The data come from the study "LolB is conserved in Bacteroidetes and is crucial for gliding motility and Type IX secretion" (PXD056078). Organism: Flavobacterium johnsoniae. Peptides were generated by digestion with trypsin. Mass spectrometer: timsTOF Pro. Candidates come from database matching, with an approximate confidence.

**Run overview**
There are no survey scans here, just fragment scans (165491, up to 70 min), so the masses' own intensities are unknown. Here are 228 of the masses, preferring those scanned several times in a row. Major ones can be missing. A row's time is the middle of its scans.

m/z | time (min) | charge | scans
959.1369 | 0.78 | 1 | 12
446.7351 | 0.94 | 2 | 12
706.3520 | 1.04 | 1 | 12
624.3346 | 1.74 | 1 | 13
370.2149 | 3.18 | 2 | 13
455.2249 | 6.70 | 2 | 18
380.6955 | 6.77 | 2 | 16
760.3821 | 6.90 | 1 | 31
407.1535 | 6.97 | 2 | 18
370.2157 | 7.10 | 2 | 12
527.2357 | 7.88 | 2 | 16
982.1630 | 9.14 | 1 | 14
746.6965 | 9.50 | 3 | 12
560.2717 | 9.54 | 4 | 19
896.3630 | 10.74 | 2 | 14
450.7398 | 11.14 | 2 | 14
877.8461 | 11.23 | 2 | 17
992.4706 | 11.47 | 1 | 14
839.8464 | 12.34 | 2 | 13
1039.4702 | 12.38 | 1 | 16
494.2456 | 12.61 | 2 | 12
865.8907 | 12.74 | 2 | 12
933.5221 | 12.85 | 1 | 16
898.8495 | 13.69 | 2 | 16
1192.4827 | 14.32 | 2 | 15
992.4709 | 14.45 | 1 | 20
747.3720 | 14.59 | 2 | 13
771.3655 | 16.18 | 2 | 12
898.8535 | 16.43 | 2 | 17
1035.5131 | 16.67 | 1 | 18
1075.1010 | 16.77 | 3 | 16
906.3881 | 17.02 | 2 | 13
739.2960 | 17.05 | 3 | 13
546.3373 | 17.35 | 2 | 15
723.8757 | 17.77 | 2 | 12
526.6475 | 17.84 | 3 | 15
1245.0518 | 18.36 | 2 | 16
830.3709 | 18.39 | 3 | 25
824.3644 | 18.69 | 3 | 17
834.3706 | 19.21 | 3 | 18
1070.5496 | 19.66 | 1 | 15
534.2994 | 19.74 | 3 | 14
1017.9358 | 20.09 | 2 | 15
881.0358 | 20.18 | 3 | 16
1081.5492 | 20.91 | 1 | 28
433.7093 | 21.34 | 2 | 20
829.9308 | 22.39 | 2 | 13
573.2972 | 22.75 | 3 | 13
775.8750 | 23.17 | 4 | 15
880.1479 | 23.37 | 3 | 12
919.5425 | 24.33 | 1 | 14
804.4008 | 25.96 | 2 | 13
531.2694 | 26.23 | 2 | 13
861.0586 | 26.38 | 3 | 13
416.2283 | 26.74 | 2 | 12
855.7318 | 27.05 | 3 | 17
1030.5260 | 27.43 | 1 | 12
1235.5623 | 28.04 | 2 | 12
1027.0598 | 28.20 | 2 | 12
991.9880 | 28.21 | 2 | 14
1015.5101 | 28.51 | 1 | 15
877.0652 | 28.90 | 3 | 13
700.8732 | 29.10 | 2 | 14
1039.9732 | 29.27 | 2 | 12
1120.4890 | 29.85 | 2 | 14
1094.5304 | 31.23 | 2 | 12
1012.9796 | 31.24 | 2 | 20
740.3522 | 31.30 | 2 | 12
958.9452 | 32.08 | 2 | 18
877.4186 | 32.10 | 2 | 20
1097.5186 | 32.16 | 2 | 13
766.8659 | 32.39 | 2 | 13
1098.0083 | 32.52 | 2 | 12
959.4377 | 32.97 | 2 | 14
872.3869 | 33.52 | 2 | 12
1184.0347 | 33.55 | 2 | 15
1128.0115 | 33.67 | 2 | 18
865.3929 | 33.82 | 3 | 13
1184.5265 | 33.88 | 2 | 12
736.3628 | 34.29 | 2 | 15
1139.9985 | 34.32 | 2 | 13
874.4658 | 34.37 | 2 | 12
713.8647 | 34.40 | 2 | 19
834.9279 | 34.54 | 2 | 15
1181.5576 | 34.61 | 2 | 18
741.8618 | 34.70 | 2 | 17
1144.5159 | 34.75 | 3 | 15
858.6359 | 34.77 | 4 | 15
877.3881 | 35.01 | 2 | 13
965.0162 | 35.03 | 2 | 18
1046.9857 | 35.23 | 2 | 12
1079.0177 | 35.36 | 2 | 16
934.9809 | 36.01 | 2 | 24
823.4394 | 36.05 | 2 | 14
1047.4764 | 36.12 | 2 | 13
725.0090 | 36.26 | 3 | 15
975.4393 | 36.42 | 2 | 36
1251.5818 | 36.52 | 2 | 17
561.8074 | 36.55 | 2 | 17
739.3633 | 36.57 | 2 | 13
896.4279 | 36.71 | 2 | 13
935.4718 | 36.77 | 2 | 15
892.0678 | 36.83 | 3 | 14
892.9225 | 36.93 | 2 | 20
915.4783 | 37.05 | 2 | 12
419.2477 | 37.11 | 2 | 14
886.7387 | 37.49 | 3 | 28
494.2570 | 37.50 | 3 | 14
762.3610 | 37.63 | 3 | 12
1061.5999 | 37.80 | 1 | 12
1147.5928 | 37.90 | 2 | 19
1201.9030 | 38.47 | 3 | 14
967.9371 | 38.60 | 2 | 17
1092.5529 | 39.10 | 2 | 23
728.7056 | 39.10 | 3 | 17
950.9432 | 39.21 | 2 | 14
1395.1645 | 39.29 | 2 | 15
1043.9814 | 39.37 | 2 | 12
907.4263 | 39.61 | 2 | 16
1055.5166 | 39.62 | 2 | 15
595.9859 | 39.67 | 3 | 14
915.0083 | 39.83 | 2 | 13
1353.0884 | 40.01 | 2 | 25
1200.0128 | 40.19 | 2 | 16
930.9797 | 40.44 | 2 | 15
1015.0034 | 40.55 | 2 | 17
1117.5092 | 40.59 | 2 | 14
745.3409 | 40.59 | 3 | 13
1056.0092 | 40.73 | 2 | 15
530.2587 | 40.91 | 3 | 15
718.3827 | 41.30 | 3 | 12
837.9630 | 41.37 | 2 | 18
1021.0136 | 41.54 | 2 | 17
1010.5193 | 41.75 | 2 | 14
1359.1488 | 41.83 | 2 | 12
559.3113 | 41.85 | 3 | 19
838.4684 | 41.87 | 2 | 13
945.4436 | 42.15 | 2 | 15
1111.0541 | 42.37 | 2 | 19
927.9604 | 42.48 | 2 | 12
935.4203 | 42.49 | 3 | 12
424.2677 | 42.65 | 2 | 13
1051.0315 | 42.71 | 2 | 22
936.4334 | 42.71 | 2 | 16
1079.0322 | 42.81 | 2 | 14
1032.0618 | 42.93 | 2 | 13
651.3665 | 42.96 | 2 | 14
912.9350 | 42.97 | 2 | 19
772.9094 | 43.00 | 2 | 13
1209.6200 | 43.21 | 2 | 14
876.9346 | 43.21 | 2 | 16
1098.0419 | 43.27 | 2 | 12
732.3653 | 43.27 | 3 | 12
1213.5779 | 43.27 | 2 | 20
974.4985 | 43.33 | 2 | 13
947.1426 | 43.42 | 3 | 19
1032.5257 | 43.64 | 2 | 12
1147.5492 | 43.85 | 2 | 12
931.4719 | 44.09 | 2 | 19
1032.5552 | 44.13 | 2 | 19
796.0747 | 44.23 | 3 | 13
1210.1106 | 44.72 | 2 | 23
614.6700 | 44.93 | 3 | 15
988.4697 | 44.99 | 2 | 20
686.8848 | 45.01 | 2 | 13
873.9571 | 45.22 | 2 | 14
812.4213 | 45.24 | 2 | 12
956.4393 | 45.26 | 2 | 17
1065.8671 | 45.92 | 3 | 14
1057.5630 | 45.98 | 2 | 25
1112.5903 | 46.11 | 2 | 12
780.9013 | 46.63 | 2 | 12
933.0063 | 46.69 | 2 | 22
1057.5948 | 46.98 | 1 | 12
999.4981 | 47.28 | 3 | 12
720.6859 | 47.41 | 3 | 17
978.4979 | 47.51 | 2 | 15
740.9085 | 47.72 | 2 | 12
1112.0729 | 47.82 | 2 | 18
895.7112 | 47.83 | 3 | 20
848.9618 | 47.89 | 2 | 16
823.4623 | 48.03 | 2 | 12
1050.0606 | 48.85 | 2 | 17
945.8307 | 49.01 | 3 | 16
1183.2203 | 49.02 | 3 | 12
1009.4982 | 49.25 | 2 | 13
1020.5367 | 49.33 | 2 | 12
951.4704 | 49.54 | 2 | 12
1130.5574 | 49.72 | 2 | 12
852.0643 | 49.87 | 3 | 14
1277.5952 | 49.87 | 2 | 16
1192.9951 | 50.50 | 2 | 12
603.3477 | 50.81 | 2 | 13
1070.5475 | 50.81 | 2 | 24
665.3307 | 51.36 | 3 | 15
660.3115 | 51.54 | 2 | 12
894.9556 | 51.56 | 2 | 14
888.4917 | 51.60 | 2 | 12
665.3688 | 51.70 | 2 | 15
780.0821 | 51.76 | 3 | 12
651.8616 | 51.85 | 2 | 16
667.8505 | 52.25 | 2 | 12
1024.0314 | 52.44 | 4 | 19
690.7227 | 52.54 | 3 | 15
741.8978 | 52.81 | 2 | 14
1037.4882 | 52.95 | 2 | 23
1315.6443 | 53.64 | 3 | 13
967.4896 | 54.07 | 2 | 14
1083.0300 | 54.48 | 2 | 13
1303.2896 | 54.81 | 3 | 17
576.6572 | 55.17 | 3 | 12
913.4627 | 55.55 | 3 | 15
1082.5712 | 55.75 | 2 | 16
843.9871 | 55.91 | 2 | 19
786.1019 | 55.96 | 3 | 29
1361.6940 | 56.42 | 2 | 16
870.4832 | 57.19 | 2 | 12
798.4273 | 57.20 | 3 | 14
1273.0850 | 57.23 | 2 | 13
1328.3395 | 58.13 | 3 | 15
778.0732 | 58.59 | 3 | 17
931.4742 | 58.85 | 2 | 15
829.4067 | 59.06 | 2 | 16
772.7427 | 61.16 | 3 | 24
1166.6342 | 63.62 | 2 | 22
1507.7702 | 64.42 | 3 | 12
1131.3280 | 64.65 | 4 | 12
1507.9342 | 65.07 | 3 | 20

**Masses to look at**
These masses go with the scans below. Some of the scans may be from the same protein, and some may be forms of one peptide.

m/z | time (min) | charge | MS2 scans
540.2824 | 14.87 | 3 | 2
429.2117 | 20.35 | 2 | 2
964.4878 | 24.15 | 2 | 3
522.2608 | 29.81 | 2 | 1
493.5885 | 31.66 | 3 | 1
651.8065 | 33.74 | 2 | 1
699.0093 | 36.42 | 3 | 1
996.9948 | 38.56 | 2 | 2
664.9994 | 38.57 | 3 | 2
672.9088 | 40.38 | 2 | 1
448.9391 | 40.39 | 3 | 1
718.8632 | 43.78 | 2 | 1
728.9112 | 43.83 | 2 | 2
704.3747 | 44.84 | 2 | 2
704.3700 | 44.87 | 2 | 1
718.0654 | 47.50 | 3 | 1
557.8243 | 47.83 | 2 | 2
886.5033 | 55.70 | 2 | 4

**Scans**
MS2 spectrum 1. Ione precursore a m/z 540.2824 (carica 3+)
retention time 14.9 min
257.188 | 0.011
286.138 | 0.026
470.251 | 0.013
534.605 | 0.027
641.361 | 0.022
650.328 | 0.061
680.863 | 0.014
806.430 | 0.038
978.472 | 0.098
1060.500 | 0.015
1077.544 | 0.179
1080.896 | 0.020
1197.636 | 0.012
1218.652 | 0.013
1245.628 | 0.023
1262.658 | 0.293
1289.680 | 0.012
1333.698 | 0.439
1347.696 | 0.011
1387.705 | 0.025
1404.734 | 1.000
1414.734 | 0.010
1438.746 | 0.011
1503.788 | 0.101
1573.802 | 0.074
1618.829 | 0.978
Peptide candidates: no reliable match

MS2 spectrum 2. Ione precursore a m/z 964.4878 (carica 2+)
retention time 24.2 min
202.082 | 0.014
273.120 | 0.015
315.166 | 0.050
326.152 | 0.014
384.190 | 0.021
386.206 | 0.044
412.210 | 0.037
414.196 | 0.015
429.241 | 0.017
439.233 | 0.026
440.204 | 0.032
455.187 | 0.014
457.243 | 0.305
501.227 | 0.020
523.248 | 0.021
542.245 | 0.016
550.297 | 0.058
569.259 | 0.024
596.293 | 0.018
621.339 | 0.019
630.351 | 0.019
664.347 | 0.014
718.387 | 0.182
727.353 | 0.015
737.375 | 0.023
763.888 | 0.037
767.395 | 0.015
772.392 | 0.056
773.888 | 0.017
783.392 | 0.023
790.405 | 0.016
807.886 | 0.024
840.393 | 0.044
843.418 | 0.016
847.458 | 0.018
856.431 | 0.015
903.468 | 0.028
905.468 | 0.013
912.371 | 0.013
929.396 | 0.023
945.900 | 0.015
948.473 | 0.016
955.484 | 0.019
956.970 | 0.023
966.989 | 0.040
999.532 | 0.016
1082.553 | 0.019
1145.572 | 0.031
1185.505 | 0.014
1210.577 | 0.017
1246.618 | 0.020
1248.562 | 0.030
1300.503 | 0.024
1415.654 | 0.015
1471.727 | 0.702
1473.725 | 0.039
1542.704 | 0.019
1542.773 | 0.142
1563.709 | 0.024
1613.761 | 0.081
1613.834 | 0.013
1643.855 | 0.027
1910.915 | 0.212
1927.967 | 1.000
Peptide candidates:
- SNIAAPQTGGQGQPAGGAFAK (almost certain, 99%)
Annotated peaks:
1927.967,p
1471.727,y16
457.243,b5
718.387,y8
1542.773,y17
550.297,y6
315.166,b3
386.206,b4
1145.572,y13
903.468,y10
439.233,b5-H2O
783.392,b8
384.190,int PQTG
1246.618,y14
955.484,p-H2O(2+)
621.339,y7
1210.577,b13
727.353,y16-H2O(2+)
202.082,b2
664.347,b7-H2O

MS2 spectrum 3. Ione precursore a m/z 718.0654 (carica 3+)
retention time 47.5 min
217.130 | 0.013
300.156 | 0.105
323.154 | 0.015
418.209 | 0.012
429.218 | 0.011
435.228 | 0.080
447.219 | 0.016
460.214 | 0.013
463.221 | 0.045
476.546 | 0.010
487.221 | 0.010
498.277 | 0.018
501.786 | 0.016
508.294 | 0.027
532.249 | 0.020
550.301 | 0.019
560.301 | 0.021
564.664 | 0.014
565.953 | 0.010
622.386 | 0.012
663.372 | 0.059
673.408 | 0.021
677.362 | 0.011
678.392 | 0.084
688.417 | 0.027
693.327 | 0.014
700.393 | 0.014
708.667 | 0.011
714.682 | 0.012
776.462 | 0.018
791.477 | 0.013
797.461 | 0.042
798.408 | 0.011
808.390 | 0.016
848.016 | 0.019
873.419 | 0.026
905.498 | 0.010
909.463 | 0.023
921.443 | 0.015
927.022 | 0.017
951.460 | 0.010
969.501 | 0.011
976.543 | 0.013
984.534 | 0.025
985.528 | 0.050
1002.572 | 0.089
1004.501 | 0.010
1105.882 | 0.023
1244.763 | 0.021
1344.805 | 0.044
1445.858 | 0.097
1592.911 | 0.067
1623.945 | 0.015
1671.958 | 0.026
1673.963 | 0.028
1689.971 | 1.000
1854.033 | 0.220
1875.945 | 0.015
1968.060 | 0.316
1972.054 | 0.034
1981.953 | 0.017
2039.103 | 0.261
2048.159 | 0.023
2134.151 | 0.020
Peptide candidates:
- IADYPFTTLKPNLGIVAYR (almost certain, 99%)
Annotated peaks:
1689.971,y15
1968.060,y17
2039.103,y18
300.156,b3
1445.858,y13
1002.572,y9
678.392,y6
435.228,a4
1592.911,y14
463.221,b4
1344.805,y12
508.294,y4
1671.958,y15-H2O
984.534,y17(2+)
927.022,y16(2+)
808.390,b7
501.786,y9(2+)
791.477,y7
622.386,y11(2+)
1004.501,b9-H2O

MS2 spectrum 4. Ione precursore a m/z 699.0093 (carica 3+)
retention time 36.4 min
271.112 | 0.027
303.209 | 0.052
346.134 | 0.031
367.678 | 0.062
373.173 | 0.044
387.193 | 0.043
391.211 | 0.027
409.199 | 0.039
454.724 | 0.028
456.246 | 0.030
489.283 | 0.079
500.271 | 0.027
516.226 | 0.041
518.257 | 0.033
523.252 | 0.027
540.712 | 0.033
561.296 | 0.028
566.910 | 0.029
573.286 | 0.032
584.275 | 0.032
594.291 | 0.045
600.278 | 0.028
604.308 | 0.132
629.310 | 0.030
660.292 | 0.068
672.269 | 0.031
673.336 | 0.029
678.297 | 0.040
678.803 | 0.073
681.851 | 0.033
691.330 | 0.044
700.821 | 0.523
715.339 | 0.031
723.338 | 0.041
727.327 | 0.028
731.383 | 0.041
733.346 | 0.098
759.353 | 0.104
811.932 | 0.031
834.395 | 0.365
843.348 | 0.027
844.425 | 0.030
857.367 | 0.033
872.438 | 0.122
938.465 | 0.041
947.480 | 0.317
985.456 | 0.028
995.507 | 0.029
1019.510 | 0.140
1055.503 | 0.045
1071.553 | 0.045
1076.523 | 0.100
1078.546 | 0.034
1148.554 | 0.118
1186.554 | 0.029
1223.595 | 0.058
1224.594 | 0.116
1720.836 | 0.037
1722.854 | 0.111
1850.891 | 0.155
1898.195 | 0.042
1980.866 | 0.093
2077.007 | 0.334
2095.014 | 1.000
Peptide candidates:
- DKETGEVLFEITEDGEKR (almost certain, 99%)
Annotated peaks:
2095.014,p
834.395,y7
947.480,y8
1019.510,b9
604.308,y5
872.438,b8
1148.554,b10
1722.854,y15
759.353,b7
1076.523,y9
733.346,y6
489.283,y4
660.292,b6
1223.595,y10
303.209,y2
373.173,b3
681.851,b12(2+)
715.339,y6-H2O
673.336,b12-NH3(2+)

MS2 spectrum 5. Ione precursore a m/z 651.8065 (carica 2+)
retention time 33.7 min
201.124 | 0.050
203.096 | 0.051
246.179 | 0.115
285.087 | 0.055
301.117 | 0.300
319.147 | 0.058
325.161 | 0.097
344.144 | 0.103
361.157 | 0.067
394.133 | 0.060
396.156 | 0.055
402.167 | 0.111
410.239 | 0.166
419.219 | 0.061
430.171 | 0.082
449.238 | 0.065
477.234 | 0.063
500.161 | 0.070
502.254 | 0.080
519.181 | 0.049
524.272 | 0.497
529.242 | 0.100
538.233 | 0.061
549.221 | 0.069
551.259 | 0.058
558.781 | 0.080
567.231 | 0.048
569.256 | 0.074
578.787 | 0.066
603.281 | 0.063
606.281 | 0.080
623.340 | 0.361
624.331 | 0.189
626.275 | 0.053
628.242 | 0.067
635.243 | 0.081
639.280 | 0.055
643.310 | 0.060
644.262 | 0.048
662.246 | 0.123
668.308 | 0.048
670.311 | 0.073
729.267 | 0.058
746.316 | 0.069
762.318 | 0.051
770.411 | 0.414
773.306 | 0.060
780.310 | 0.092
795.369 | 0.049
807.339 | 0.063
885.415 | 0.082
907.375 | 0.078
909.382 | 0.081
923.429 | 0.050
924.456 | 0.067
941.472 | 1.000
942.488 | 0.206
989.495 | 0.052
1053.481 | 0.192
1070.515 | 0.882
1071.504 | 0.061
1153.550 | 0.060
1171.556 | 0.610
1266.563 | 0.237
Peptide candidates:
- MTEGNFVDYVK (almost certain, 99%)
Annotated peaks:
941.472,y8
1070.515,y9
1171.556,y10
524.272,y4
770.411,y6
623.340,y5
1053.481,y9-NH3
246.179,y2
477.234,int VDYV
1153.550,y10-H2O
762.318,b7-NH3

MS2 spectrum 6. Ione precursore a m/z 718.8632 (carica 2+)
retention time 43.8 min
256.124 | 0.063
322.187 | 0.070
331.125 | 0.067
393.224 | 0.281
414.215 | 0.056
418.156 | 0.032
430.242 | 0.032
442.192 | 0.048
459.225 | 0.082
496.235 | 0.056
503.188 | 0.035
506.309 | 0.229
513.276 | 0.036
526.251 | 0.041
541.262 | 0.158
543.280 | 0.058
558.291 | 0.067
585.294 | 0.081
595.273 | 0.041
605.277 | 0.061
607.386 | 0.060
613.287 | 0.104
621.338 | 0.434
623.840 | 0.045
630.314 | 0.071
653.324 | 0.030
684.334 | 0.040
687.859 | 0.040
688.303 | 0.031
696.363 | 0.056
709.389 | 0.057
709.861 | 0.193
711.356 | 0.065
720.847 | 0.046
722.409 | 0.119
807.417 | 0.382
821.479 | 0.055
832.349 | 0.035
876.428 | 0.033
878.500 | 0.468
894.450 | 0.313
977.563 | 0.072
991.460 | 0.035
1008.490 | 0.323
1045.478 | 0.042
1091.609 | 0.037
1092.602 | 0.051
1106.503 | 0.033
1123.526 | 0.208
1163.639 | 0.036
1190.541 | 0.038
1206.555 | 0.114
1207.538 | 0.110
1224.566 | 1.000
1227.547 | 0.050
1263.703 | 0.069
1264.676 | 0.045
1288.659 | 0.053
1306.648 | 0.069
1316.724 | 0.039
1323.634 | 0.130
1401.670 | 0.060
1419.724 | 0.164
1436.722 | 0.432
Peptide candidates:
- LVTDNSWDIAFR (almost certain, 99%)
Annotated peaks:
1224.566,y10
621.338,y5
1436.722,p
807.417,y6
1008.490,y8
894.450,y7
393.224,y3
506.309,y4
1123.526,y9
709.861,p-H2O(2+)
1323.634,y11
1206.555,y10-H2O
1207.538,y10-NH3
613.287,b6-NH3
630.314,b6
322.187,y2
331.125,int TDN
543.280,b5
496.235,y8-NH3(2+)
526.251,b5-NH3
503.188,int DNSW
991.460,y8-NH3
1106.503,y9-NH3
876.428,y7-H2O
418.156,int TDNS
653.324,y11-H2O(2+)
Apparently also in the isolation window: TATANVGVDFSILK [z=2] - b6 558.291, y5 607.386, y6 722.409, y7 821.479, y8 878.500, y9 977.563, y10 1091.609, y12 1263.703

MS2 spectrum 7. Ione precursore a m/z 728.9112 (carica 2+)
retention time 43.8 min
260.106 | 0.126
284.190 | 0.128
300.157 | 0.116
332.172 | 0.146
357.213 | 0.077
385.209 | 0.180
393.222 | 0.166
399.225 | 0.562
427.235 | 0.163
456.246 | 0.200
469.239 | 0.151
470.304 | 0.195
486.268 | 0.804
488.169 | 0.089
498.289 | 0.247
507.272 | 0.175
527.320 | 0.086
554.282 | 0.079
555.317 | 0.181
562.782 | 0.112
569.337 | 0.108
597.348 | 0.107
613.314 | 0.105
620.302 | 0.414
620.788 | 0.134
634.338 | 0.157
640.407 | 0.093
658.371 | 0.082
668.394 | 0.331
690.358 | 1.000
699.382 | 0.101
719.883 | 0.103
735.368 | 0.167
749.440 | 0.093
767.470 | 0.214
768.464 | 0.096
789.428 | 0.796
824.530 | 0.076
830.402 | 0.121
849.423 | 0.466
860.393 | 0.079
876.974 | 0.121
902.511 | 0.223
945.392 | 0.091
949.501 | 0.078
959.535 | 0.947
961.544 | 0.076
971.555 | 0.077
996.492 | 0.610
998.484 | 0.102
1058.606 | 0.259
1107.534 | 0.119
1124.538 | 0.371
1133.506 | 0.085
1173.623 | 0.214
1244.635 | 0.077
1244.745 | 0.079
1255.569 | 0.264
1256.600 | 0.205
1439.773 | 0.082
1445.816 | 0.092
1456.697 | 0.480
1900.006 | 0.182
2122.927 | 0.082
Peptide candidates:
- VLADVGLVGFPNAGK (almost certain, 99%)
Annotated peaks:
690.358,y7
959.535,y10
486.268,y5
789.428,y8
399.225,b4
668.394,b7
1058.606,y11
498.289,b5
902.511,y9
1173.623,y12
767.470,b8
555.317,b6
385.209,int DVGL
469.239,y5-NH3
300.157,int LAD
640.407,a7
527.320,a6
971.555,b10
Apparently also in the isolation window: SIMQFNDINAFR [z=2] - y3 393.222, y4 507.272, y7 849.423, y8 996.492

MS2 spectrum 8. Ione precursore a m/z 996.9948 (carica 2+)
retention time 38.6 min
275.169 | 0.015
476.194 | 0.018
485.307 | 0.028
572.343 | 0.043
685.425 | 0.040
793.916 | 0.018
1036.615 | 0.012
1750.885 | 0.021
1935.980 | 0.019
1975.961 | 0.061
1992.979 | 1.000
Peptide candidates:
- GWYSYNADTHIISPIAGK (highly likely, 90%)
Annotated peaks:
1992.979,p
572.343,y6
685.425,y7
485.307,y5
1935.980,y17
793.916,y15(2+)
476.194,b4-H2O
275.169,y3
1036.615,y10

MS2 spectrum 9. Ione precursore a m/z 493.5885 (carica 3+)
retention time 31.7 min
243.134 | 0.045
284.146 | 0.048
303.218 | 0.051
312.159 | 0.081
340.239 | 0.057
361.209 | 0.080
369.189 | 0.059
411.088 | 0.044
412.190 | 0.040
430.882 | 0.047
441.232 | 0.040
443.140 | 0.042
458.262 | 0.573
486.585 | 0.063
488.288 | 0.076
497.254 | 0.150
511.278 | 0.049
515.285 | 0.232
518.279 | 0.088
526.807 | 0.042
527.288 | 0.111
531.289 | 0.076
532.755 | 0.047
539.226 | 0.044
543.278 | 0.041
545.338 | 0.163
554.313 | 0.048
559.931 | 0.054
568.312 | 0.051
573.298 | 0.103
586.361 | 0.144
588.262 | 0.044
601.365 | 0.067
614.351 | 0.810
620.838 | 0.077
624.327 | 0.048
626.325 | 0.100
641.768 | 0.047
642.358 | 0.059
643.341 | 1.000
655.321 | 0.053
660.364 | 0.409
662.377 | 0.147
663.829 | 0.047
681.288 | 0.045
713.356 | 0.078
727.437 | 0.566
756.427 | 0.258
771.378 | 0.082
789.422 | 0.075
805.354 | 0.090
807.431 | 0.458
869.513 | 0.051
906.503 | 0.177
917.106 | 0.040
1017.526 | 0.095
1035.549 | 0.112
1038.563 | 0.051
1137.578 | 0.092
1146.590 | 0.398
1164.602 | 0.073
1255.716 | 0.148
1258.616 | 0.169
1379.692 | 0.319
Peptide candidates:
- VSEQEVFDEIKR (almost certain, 99%)
Annotated peaks:
643.341,y5-NH3
807.431,y6
660.364,y5
1146.590,y9-NH3
1379.692,y11
906.503,y7
545.338,y4
1035.549,y8
573.298,y9-H2O(2+)
1017.526,y8-H2O
518.279,y8(2+)
789.422,y6-H2O
642.358,y5-H2O
303.218,y2

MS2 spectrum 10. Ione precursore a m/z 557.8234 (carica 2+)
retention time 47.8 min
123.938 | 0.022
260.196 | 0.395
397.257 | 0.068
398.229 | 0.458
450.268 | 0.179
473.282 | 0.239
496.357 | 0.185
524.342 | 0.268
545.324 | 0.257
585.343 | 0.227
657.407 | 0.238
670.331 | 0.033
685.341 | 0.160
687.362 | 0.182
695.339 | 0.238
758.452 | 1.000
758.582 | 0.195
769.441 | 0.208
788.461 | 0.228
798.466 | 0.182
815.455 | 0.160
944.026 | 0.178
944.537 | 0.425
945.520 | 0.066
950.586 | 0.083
Peptide candidates:
- GLWTLFHLK (almost certain, 99%)
Annotated peaks:
758.452,y6
944.537,y7
260.196,y2
657.407,y5
397.257,y3

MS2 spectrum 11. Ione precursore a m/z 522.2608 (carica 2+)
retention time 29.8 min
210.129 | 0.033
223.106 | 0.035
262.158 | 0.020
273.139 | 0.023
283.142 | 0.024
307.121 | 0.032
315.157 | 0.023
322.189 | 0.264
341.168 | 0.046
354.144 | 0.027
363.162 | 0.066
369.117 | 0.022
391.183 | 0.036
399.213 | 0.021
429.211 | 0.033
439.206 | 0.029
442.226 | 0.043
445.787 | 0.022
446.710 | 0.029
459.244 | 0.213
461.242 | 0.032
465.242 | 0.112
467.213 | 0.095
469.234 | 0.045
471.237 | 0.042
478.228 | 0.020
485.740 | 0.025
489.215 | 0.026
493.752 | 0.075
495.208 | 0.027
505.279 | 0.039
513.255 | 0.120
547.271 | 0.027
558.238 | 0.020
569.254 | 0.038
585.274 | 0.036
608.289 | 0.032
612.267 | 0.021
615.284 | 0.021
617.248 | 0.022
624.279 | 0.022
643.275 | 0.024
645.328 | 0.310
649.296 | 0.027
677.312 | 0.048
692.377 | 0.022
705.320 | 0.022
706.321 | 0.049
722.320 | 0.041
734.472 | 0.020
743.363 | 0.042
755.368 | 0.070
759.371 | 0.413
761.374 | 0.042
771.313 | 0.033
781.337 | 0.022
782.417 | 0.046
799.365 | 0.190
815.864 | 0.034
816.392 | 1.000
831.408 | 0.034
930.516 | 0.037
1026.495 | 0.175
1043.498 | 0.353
Peptide candidates:
- GGLGNWHFR (almost certain, 99%)
Annotated peaks:
816.392,y6
759.371,y5
645.328,y4
322.189,y2
459.244,y3
799.365,y6-NH3
513.255,p-H2O(2+)
465.242,y7(2+)
493.752,y8(2+)
471.237,int LGNW
585.274,b6
495.208,int GNWH

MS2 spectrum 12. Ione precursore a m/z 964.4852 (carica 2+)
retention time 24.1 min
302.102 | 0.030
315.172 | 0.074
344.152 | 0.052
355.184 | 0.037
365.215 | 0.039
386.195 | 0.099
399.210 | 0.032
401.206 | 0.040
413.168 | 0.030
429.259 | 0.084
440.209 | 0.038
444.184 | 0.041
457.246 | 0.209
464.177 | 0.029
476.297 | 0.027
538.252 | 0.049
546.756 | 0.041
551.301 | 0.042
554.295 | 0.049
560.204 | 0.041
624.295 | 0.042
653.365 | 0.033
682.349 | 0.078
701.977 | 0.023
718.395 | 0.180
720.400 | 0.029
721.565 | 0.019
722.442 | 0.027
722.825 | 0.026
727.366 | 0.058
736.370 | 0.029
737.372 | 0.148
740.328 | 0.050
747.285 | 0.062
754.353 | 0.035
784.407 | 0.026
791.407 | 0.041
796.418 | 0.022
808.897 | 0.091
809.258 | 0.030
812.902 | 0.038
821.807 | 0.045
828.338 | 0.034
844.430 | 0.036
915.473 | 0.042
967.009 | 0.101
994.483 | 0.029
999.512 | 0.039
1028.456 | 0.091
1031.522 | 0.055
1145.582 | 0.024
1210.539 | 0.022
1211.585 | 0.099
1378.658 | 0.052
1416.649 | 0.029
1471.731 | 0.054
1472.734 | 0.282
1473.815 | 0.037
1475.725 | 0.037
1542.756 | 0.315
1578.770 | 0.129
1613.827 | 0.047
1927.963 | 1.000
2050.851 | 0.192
The same precursor as scan 2 and at about the same time. The peaks in common include that scan's b3, b5, y8, y13, y16 and y17.
Peptide candidates:
- SNIAAPQTGGQGQPAGGAFAK (almost certain, 99%)
Annotated peaks:
1927.963,p
1542.756,y17
457.246,b5
718.395,y8
682.349,b7
315.172,b3
727.366,y16-H2O(2+)
1031.522,y11
1471.731,y16
1378.658,b15
554.295,b6
1613.827,y18
365.215,y3
440.209,b5-NH3
736.370,y16(2+)
1145.582,y13

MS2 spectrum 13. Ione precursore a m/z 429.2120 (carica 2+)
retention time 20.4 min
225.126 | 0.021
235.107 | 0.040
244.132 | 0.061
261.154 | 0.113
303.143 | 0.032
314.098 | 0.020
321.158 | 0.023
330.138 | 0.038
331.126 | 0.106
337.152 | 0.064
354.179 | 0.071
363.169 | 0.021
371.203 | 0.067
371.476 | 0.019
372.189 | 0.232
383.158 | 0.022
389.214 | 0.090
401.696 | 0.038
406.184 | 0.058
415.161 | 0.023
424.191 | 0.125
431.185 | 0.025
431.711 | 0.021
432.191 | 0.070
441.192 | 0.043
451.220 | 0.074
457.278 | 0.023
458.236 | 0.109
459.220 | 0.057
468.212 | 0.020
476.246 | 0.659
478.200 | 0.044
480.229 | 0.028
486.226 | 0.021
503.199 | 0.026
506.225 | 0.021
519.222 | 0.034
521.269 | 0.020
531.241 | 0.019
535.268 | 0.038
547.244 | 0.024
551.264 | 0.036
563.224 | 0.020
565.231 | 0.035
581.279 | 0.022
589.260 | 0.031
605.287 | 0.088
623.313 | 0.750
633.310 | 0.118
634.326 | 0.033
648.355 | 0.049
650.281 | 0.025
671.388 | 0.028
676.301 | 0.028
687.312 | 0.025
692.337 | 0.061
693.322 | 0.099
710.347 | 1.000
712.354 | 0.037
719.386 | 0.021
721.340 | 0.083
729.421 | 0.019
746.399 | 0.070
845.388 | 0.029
Peptide candidates:
- FSFSQNK (almost certain, 99%)
Annotated peaks:
710.347,y6
623.313,y5
476.246,y4
372.189,y3-NH3
261.154,y2
458.236,y4-H2O
693.322,y6-NH3
389.214,y3
354.179,a3
371.203,y3-H2O
692.337,y6-H2O
244.132,y2-NH3
459.220,y4-NH3
235.107,b2
330.138,int SQN

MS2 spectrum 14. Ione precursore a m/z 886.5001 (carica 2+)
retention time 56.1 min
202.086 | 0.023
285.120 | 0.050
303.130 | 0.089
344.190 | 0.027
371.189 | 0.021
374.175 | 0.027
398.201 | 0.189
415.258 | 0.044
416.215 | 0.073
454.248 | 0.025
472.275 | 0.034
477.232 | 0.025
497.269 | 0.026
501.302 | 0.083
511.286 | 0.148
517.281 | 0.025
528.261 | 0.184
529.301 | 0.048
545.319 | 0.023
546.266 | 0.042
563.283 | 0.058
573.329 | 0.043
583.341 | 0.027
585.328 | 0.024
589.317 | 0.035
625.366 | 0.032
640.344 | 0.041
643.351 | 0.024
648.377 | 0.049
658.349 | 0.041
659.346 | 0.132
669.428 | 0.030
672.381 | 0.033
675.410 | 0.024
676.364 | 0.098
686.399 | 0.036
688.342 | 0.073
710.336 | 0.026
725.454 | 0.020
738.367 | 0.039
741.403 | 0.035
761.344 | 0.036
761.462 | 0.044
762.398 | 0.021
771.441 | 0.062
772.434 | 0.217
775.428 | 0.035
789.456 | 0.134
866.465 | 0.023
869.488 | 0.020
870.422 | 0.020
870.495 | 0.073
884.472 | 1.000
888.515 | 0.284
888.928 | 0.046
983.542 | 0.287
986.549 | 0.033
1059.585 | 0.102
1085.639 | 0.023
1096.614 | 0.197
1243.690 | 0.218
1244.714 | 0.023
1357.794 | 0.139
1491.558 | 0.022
Peptide candidates:
- NSTLLFLVPVDTPDIK (almost certain, 99%)
Annotated peaks:
884.472,y8
983.542,y9
888.515,b8
1243.690,y11
772.434,b7-NH3
1096.614,y10
398.201,b4-H2O
511.286,b5-H2O
789.456,b7
659.346,b6-NH3
676.364,b6
303.130,b3
501.302,a5
870.495,b8-H2O
688.342,y6
416.215,b4
771.441,b7-H2O
285.120,b3-H2O
529.301,b5
415.258,int STLL
573.329,y5
658.349,b6-H2O
472.275,y4
202.086,b2
866.465,y8-H2O

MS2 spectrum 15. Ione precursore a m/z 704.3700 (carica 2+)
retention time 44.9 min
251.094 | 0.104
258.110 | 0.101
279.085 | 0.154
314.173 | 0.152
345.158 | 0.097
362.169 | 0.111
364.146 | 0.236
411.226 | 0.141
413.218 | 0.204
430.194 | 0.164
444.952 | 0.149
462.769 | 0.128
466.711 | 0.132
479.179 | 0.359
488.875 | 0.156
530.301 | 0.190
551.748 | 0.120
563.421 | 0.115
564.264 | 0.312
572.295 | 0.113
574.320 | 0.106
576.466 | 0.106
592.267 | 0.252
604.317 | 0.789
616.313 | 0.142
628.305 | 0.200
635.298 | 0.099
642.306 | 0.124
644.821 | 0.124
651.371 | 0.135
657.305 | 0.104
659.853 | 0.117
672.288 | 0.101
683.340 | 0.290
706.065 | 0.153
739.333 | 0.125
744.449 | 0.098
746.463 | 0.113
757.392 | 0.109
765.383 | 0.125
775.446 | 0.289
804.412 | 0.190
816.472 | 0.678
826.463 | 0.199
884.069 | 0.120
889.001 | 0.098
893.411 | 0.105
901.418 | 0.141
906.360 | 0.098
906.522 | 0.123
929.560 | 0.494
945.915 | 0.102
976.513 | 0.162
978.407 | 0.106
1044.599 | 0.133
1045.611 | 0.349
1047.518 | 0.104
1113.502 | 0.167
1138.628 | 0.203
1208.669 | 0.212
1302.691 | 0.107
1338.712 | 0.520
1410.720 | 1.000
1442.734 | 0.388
Peptide candidates:
- AEYDILVNELTK (highly likely, 90%)
Annotated peaks:
816.472,y7
929.560,y8
479.179,b4
564.264,a5
592.267,b5
364.146,b3
804.412,b7
901.418,b8-NH3
1044.599,y9
659.853,y11-H2O(2+)
1047.518,b9

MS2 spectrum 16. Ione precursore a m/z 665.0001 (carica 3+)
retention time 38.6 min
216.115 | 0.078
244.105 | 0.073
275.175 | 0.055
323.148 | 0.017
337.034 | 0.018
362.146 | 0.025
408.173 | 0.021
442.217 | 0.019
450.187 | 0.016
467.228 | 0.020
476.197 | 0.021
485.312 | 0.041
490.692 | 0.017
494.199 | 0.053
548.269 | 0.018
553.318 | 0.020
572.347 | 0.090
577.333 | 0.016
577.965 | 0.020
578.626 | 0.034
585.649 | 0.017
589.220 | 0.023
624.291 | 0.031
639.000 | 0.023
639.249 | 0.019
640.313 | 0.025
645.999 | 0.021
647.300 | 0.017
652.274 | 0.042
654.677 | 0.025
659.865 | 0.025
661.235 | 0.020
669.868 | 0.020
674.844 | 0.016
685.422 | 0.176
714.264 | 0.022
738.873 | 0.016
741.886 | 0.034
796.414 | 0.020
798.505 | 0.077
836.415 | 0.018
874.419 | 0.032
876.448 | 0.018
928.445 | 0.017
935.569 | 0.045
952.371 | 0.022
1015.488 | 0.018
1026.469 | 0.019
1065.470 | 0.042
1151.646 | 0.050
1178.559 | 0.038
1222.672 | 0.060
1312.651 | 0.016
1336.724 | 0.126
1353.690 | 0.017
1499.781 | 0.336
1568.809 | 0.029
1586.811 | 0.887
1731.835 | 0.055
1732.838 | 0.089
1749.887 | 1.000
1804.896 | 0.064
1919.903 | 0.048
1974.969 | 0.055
The same neutral mass as scan 8, at another charge and at about the same time. Shared peaks include scan 8's y3, y5, y6 and y7.
Peptide candidates:
- GWYSYNADTHIISPIAGK (almost certain, 99%)
Annotated peaks:
1749.887,y16
1586.811,y15
1499.781,y14
685.422,y7
1336.724,y13
572.347,y6
1732.838,y16-NH3
216.115,a2
798.505,y8
244.105,b2
1222.672,y12
275.175,y3
494.199,b4
1151.646,y11
935.569,y9
485.312,y5
741.886,y14-NH3(2+)
1568.809,y15-H2O
659.865,y13-H2O(2+)
476.197,b4-H2O
467.228,int DTHI
639.249,b5-H2O

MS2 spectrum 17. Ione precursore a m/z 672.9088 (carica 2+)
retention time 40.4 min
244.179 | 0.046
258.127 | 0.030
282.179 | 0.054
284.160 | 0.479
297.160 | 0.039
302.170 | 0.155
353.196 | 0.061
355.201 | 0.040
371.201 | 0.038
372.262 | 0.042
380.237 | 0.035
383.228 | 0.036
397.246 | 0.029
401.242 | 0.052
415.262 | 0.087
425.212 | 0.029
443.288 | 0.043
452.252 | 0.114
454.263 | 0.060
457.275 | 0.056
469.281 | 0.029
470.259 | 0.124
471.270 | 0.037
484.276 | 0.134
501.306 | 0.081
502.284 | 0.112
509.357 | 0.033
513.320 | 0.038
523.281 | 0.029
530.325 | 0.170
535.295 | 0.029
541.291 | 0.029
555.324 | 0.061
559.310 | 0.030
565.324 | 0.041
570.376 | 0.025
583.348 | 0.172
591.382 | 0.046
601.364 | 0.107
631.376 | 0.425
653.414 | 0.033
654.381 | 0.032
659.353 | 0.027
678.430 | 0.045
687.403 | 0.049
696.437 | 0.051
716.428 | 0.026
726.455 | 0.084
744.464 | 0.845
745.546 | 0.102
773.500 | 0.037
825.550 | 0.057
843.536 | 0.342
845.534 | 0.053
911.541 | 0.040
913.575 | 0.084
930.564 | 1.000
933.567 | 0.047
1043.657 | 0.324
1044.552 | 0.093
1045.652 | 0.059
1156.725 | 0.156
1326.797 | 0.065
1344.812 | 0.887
Peptide candidates:
- STLLSVLTSAKPK (almost certain, 99%)
Annotated peaks:
930.564,y9
1344.812,p
744.464,y7
284.160,b3-H2O
631.376,y6
843.536,y8
1043.657,y10
583.348,b6-H2O
530.325,y5
1156.725,y11
302.170,b3
484.276,b5-H2O
502.284,b5
601.364,b6
415.262,b4
726.455,y7-H2O
457.275,y9-NH3(2+)
401.242,int SVLT
696.437,b7-H2O
372.262,y3
513.320,y10-H2O(2+)
397.246,b4-H2O

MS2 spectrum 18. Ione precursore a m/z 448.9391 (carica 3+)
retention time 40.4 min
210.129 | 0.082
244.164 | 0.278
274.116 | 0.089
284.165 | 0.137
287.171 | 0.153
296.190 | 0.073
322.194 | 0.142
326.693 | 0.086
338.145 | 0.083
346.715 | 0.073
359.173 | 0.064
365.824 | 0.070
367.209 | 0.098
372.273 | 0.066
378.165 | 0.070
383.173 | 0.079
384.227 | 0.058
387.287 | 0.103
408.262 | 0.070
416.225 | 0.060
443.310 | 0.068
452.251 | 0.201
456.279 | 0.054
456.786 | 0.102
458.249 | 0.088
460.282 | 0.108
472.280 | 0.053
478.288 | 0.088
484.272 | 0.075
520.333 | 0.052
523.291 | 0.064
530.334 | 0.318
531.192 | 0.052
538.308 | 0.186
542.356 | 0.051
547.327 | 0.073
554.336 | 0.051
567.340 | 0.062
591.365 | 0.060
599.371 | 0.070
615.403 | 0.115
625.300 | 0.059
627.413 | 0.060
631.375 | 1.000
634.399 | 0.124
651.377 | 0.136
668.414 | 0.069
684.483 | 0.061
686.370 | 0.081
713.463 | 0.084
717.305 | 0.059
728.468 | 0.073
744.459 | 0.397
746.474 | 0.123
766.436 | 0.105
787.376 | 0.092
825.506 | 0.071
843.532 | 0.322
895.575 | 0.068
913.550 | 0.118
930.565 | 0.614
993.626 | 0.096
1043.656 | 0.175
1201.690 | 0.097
The same neutral mass as scan 17, in a different charge state and at about the same time. Recurring here: that scan's y5, y6, y7, y8, y9 and y10.
Peptide candidates:
- STLLSVLTSAKPK (almost certain, 99%)
Annotated peaks:
631.375,y6
930.565,y9
744.459,y7
843.532,y8
530.334,y5
244.164,y2
1043.656,y10
287.171,int SAK
284.165,b3-H2O
913.550,y9-NH3
456.786,y9-H2O(2+)
484.272,b5-H2O
825.506,y8-H2O
384.227,int SAKP

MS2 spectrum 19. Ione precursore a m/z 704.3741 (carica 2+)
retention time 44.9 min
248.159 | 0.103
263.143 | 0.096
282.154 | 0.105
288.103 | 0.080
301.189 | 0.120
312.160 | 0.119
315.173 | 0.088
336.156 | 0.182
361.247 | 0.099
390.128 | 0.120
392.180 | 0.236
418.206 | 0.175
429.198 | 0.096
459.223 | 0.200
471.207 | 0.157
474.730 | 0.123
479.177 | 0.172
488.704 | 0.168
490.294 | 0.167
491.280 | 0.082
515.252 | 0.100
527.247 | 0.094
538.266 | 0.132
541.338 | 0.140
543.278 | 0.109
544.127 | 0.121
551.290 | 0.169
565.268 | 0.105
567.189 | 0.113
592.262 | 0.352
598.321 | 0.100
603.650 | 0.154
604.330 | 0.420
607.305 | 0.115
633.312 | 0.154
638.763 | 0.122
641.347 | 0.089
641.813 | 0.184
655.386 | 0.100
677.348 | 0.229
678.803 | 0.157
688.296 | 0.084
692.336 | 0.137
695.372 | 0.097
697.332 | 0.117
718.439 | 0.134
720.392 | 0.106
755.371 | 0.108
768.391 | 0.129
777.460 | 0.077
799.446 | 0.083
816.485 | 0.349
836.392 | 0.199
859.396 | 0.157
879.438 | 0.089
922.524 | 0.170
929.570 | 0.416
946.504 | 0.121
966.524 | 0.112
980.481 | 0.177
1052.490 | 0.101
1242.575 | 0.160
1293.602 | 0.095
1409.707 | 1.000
The same precursor as scan 15 and at about the same time. Shared peaks include scan 15's b4, b5, y7 and y8.
Peptide candidates:
- AEYDILVNELTK (almost certain, 99%)
Annotated peaks:
604.330,y5
929.570,y8
592.262,b5
816.485,y7
392.180,int YDI
336.156,a3
479.177,b4
490.294,y4
248.159,y2
361.247,y3
695.372,p-H2O(2+)
799.446,y7-NH3

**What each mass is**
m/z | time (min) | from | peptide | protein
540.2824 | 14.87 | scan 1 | unknown | -
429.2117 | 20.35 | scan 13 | FSFSQNK | Hypothetical lipoprotein (A5FND4)
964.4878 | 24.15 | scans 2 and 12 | SNIAAPQTGGQGQPAGGAFAK | Hypothetical lipoprotein (A5FND4)
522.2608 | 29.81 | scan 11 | GGLGNWHFR | obg
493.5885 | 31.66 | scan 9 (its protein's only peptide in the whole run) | VSEQEVFDEIKR | Beta-lactamase (A5FI36) (rests on one peptide)
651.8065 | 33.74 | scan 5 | MTEGNFVDYVK | obg
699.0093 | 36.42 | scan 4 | DKETGEVLFEITEDGEKR | obg
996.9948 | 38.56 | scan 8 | GWYSYNADTHIISPIAGK | Hypothetical lipoprotein (A5FND4)
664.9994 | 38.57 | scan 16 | GWYSYNADTHIISPIAGK | Hypothetical lipoprotein (A5FND4)
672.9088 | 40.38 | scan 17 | STLLSVLTSAKPK | obg
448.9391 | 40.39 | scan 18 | STLLSVLTSAKPK | obg
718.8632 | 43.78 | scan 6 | LVTDNSWDIAFR | Hypothetical lipoprotein (A5FND4)
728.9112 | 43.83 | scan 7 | VLADVGLVGFPNAGK | obg
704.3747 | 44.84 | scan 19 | AEYDILVNELTK | obg
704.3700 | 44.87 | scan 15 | AEYDILVNELTK | obg
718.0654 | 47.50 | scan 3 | IADYPFTTLKPNLGIVAYR | obg
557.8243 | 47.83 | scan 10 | GLWTLFHLK | obg
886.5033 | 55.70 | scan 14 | NSTLLFLVPVDTPDIK | obg

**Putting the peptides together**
- Scans 2, 6, 8, 12, 13 and 16: 4 peptides of Hypothetical lipoprotein (Fjoh_0248, A5FND4). These scans cover residues 38-77 and 139-156 of its 206 residues.
- Scans 3, 4, 5, 7, 10, 11, 14, 15, 17, 18 and 19: 9 peptides of GTPase Obg (obg, A5FMX0). These scans cover residues 1-11, 55-63, 101-118, 126-134, 161-207 and 241-268 of its 333 residues.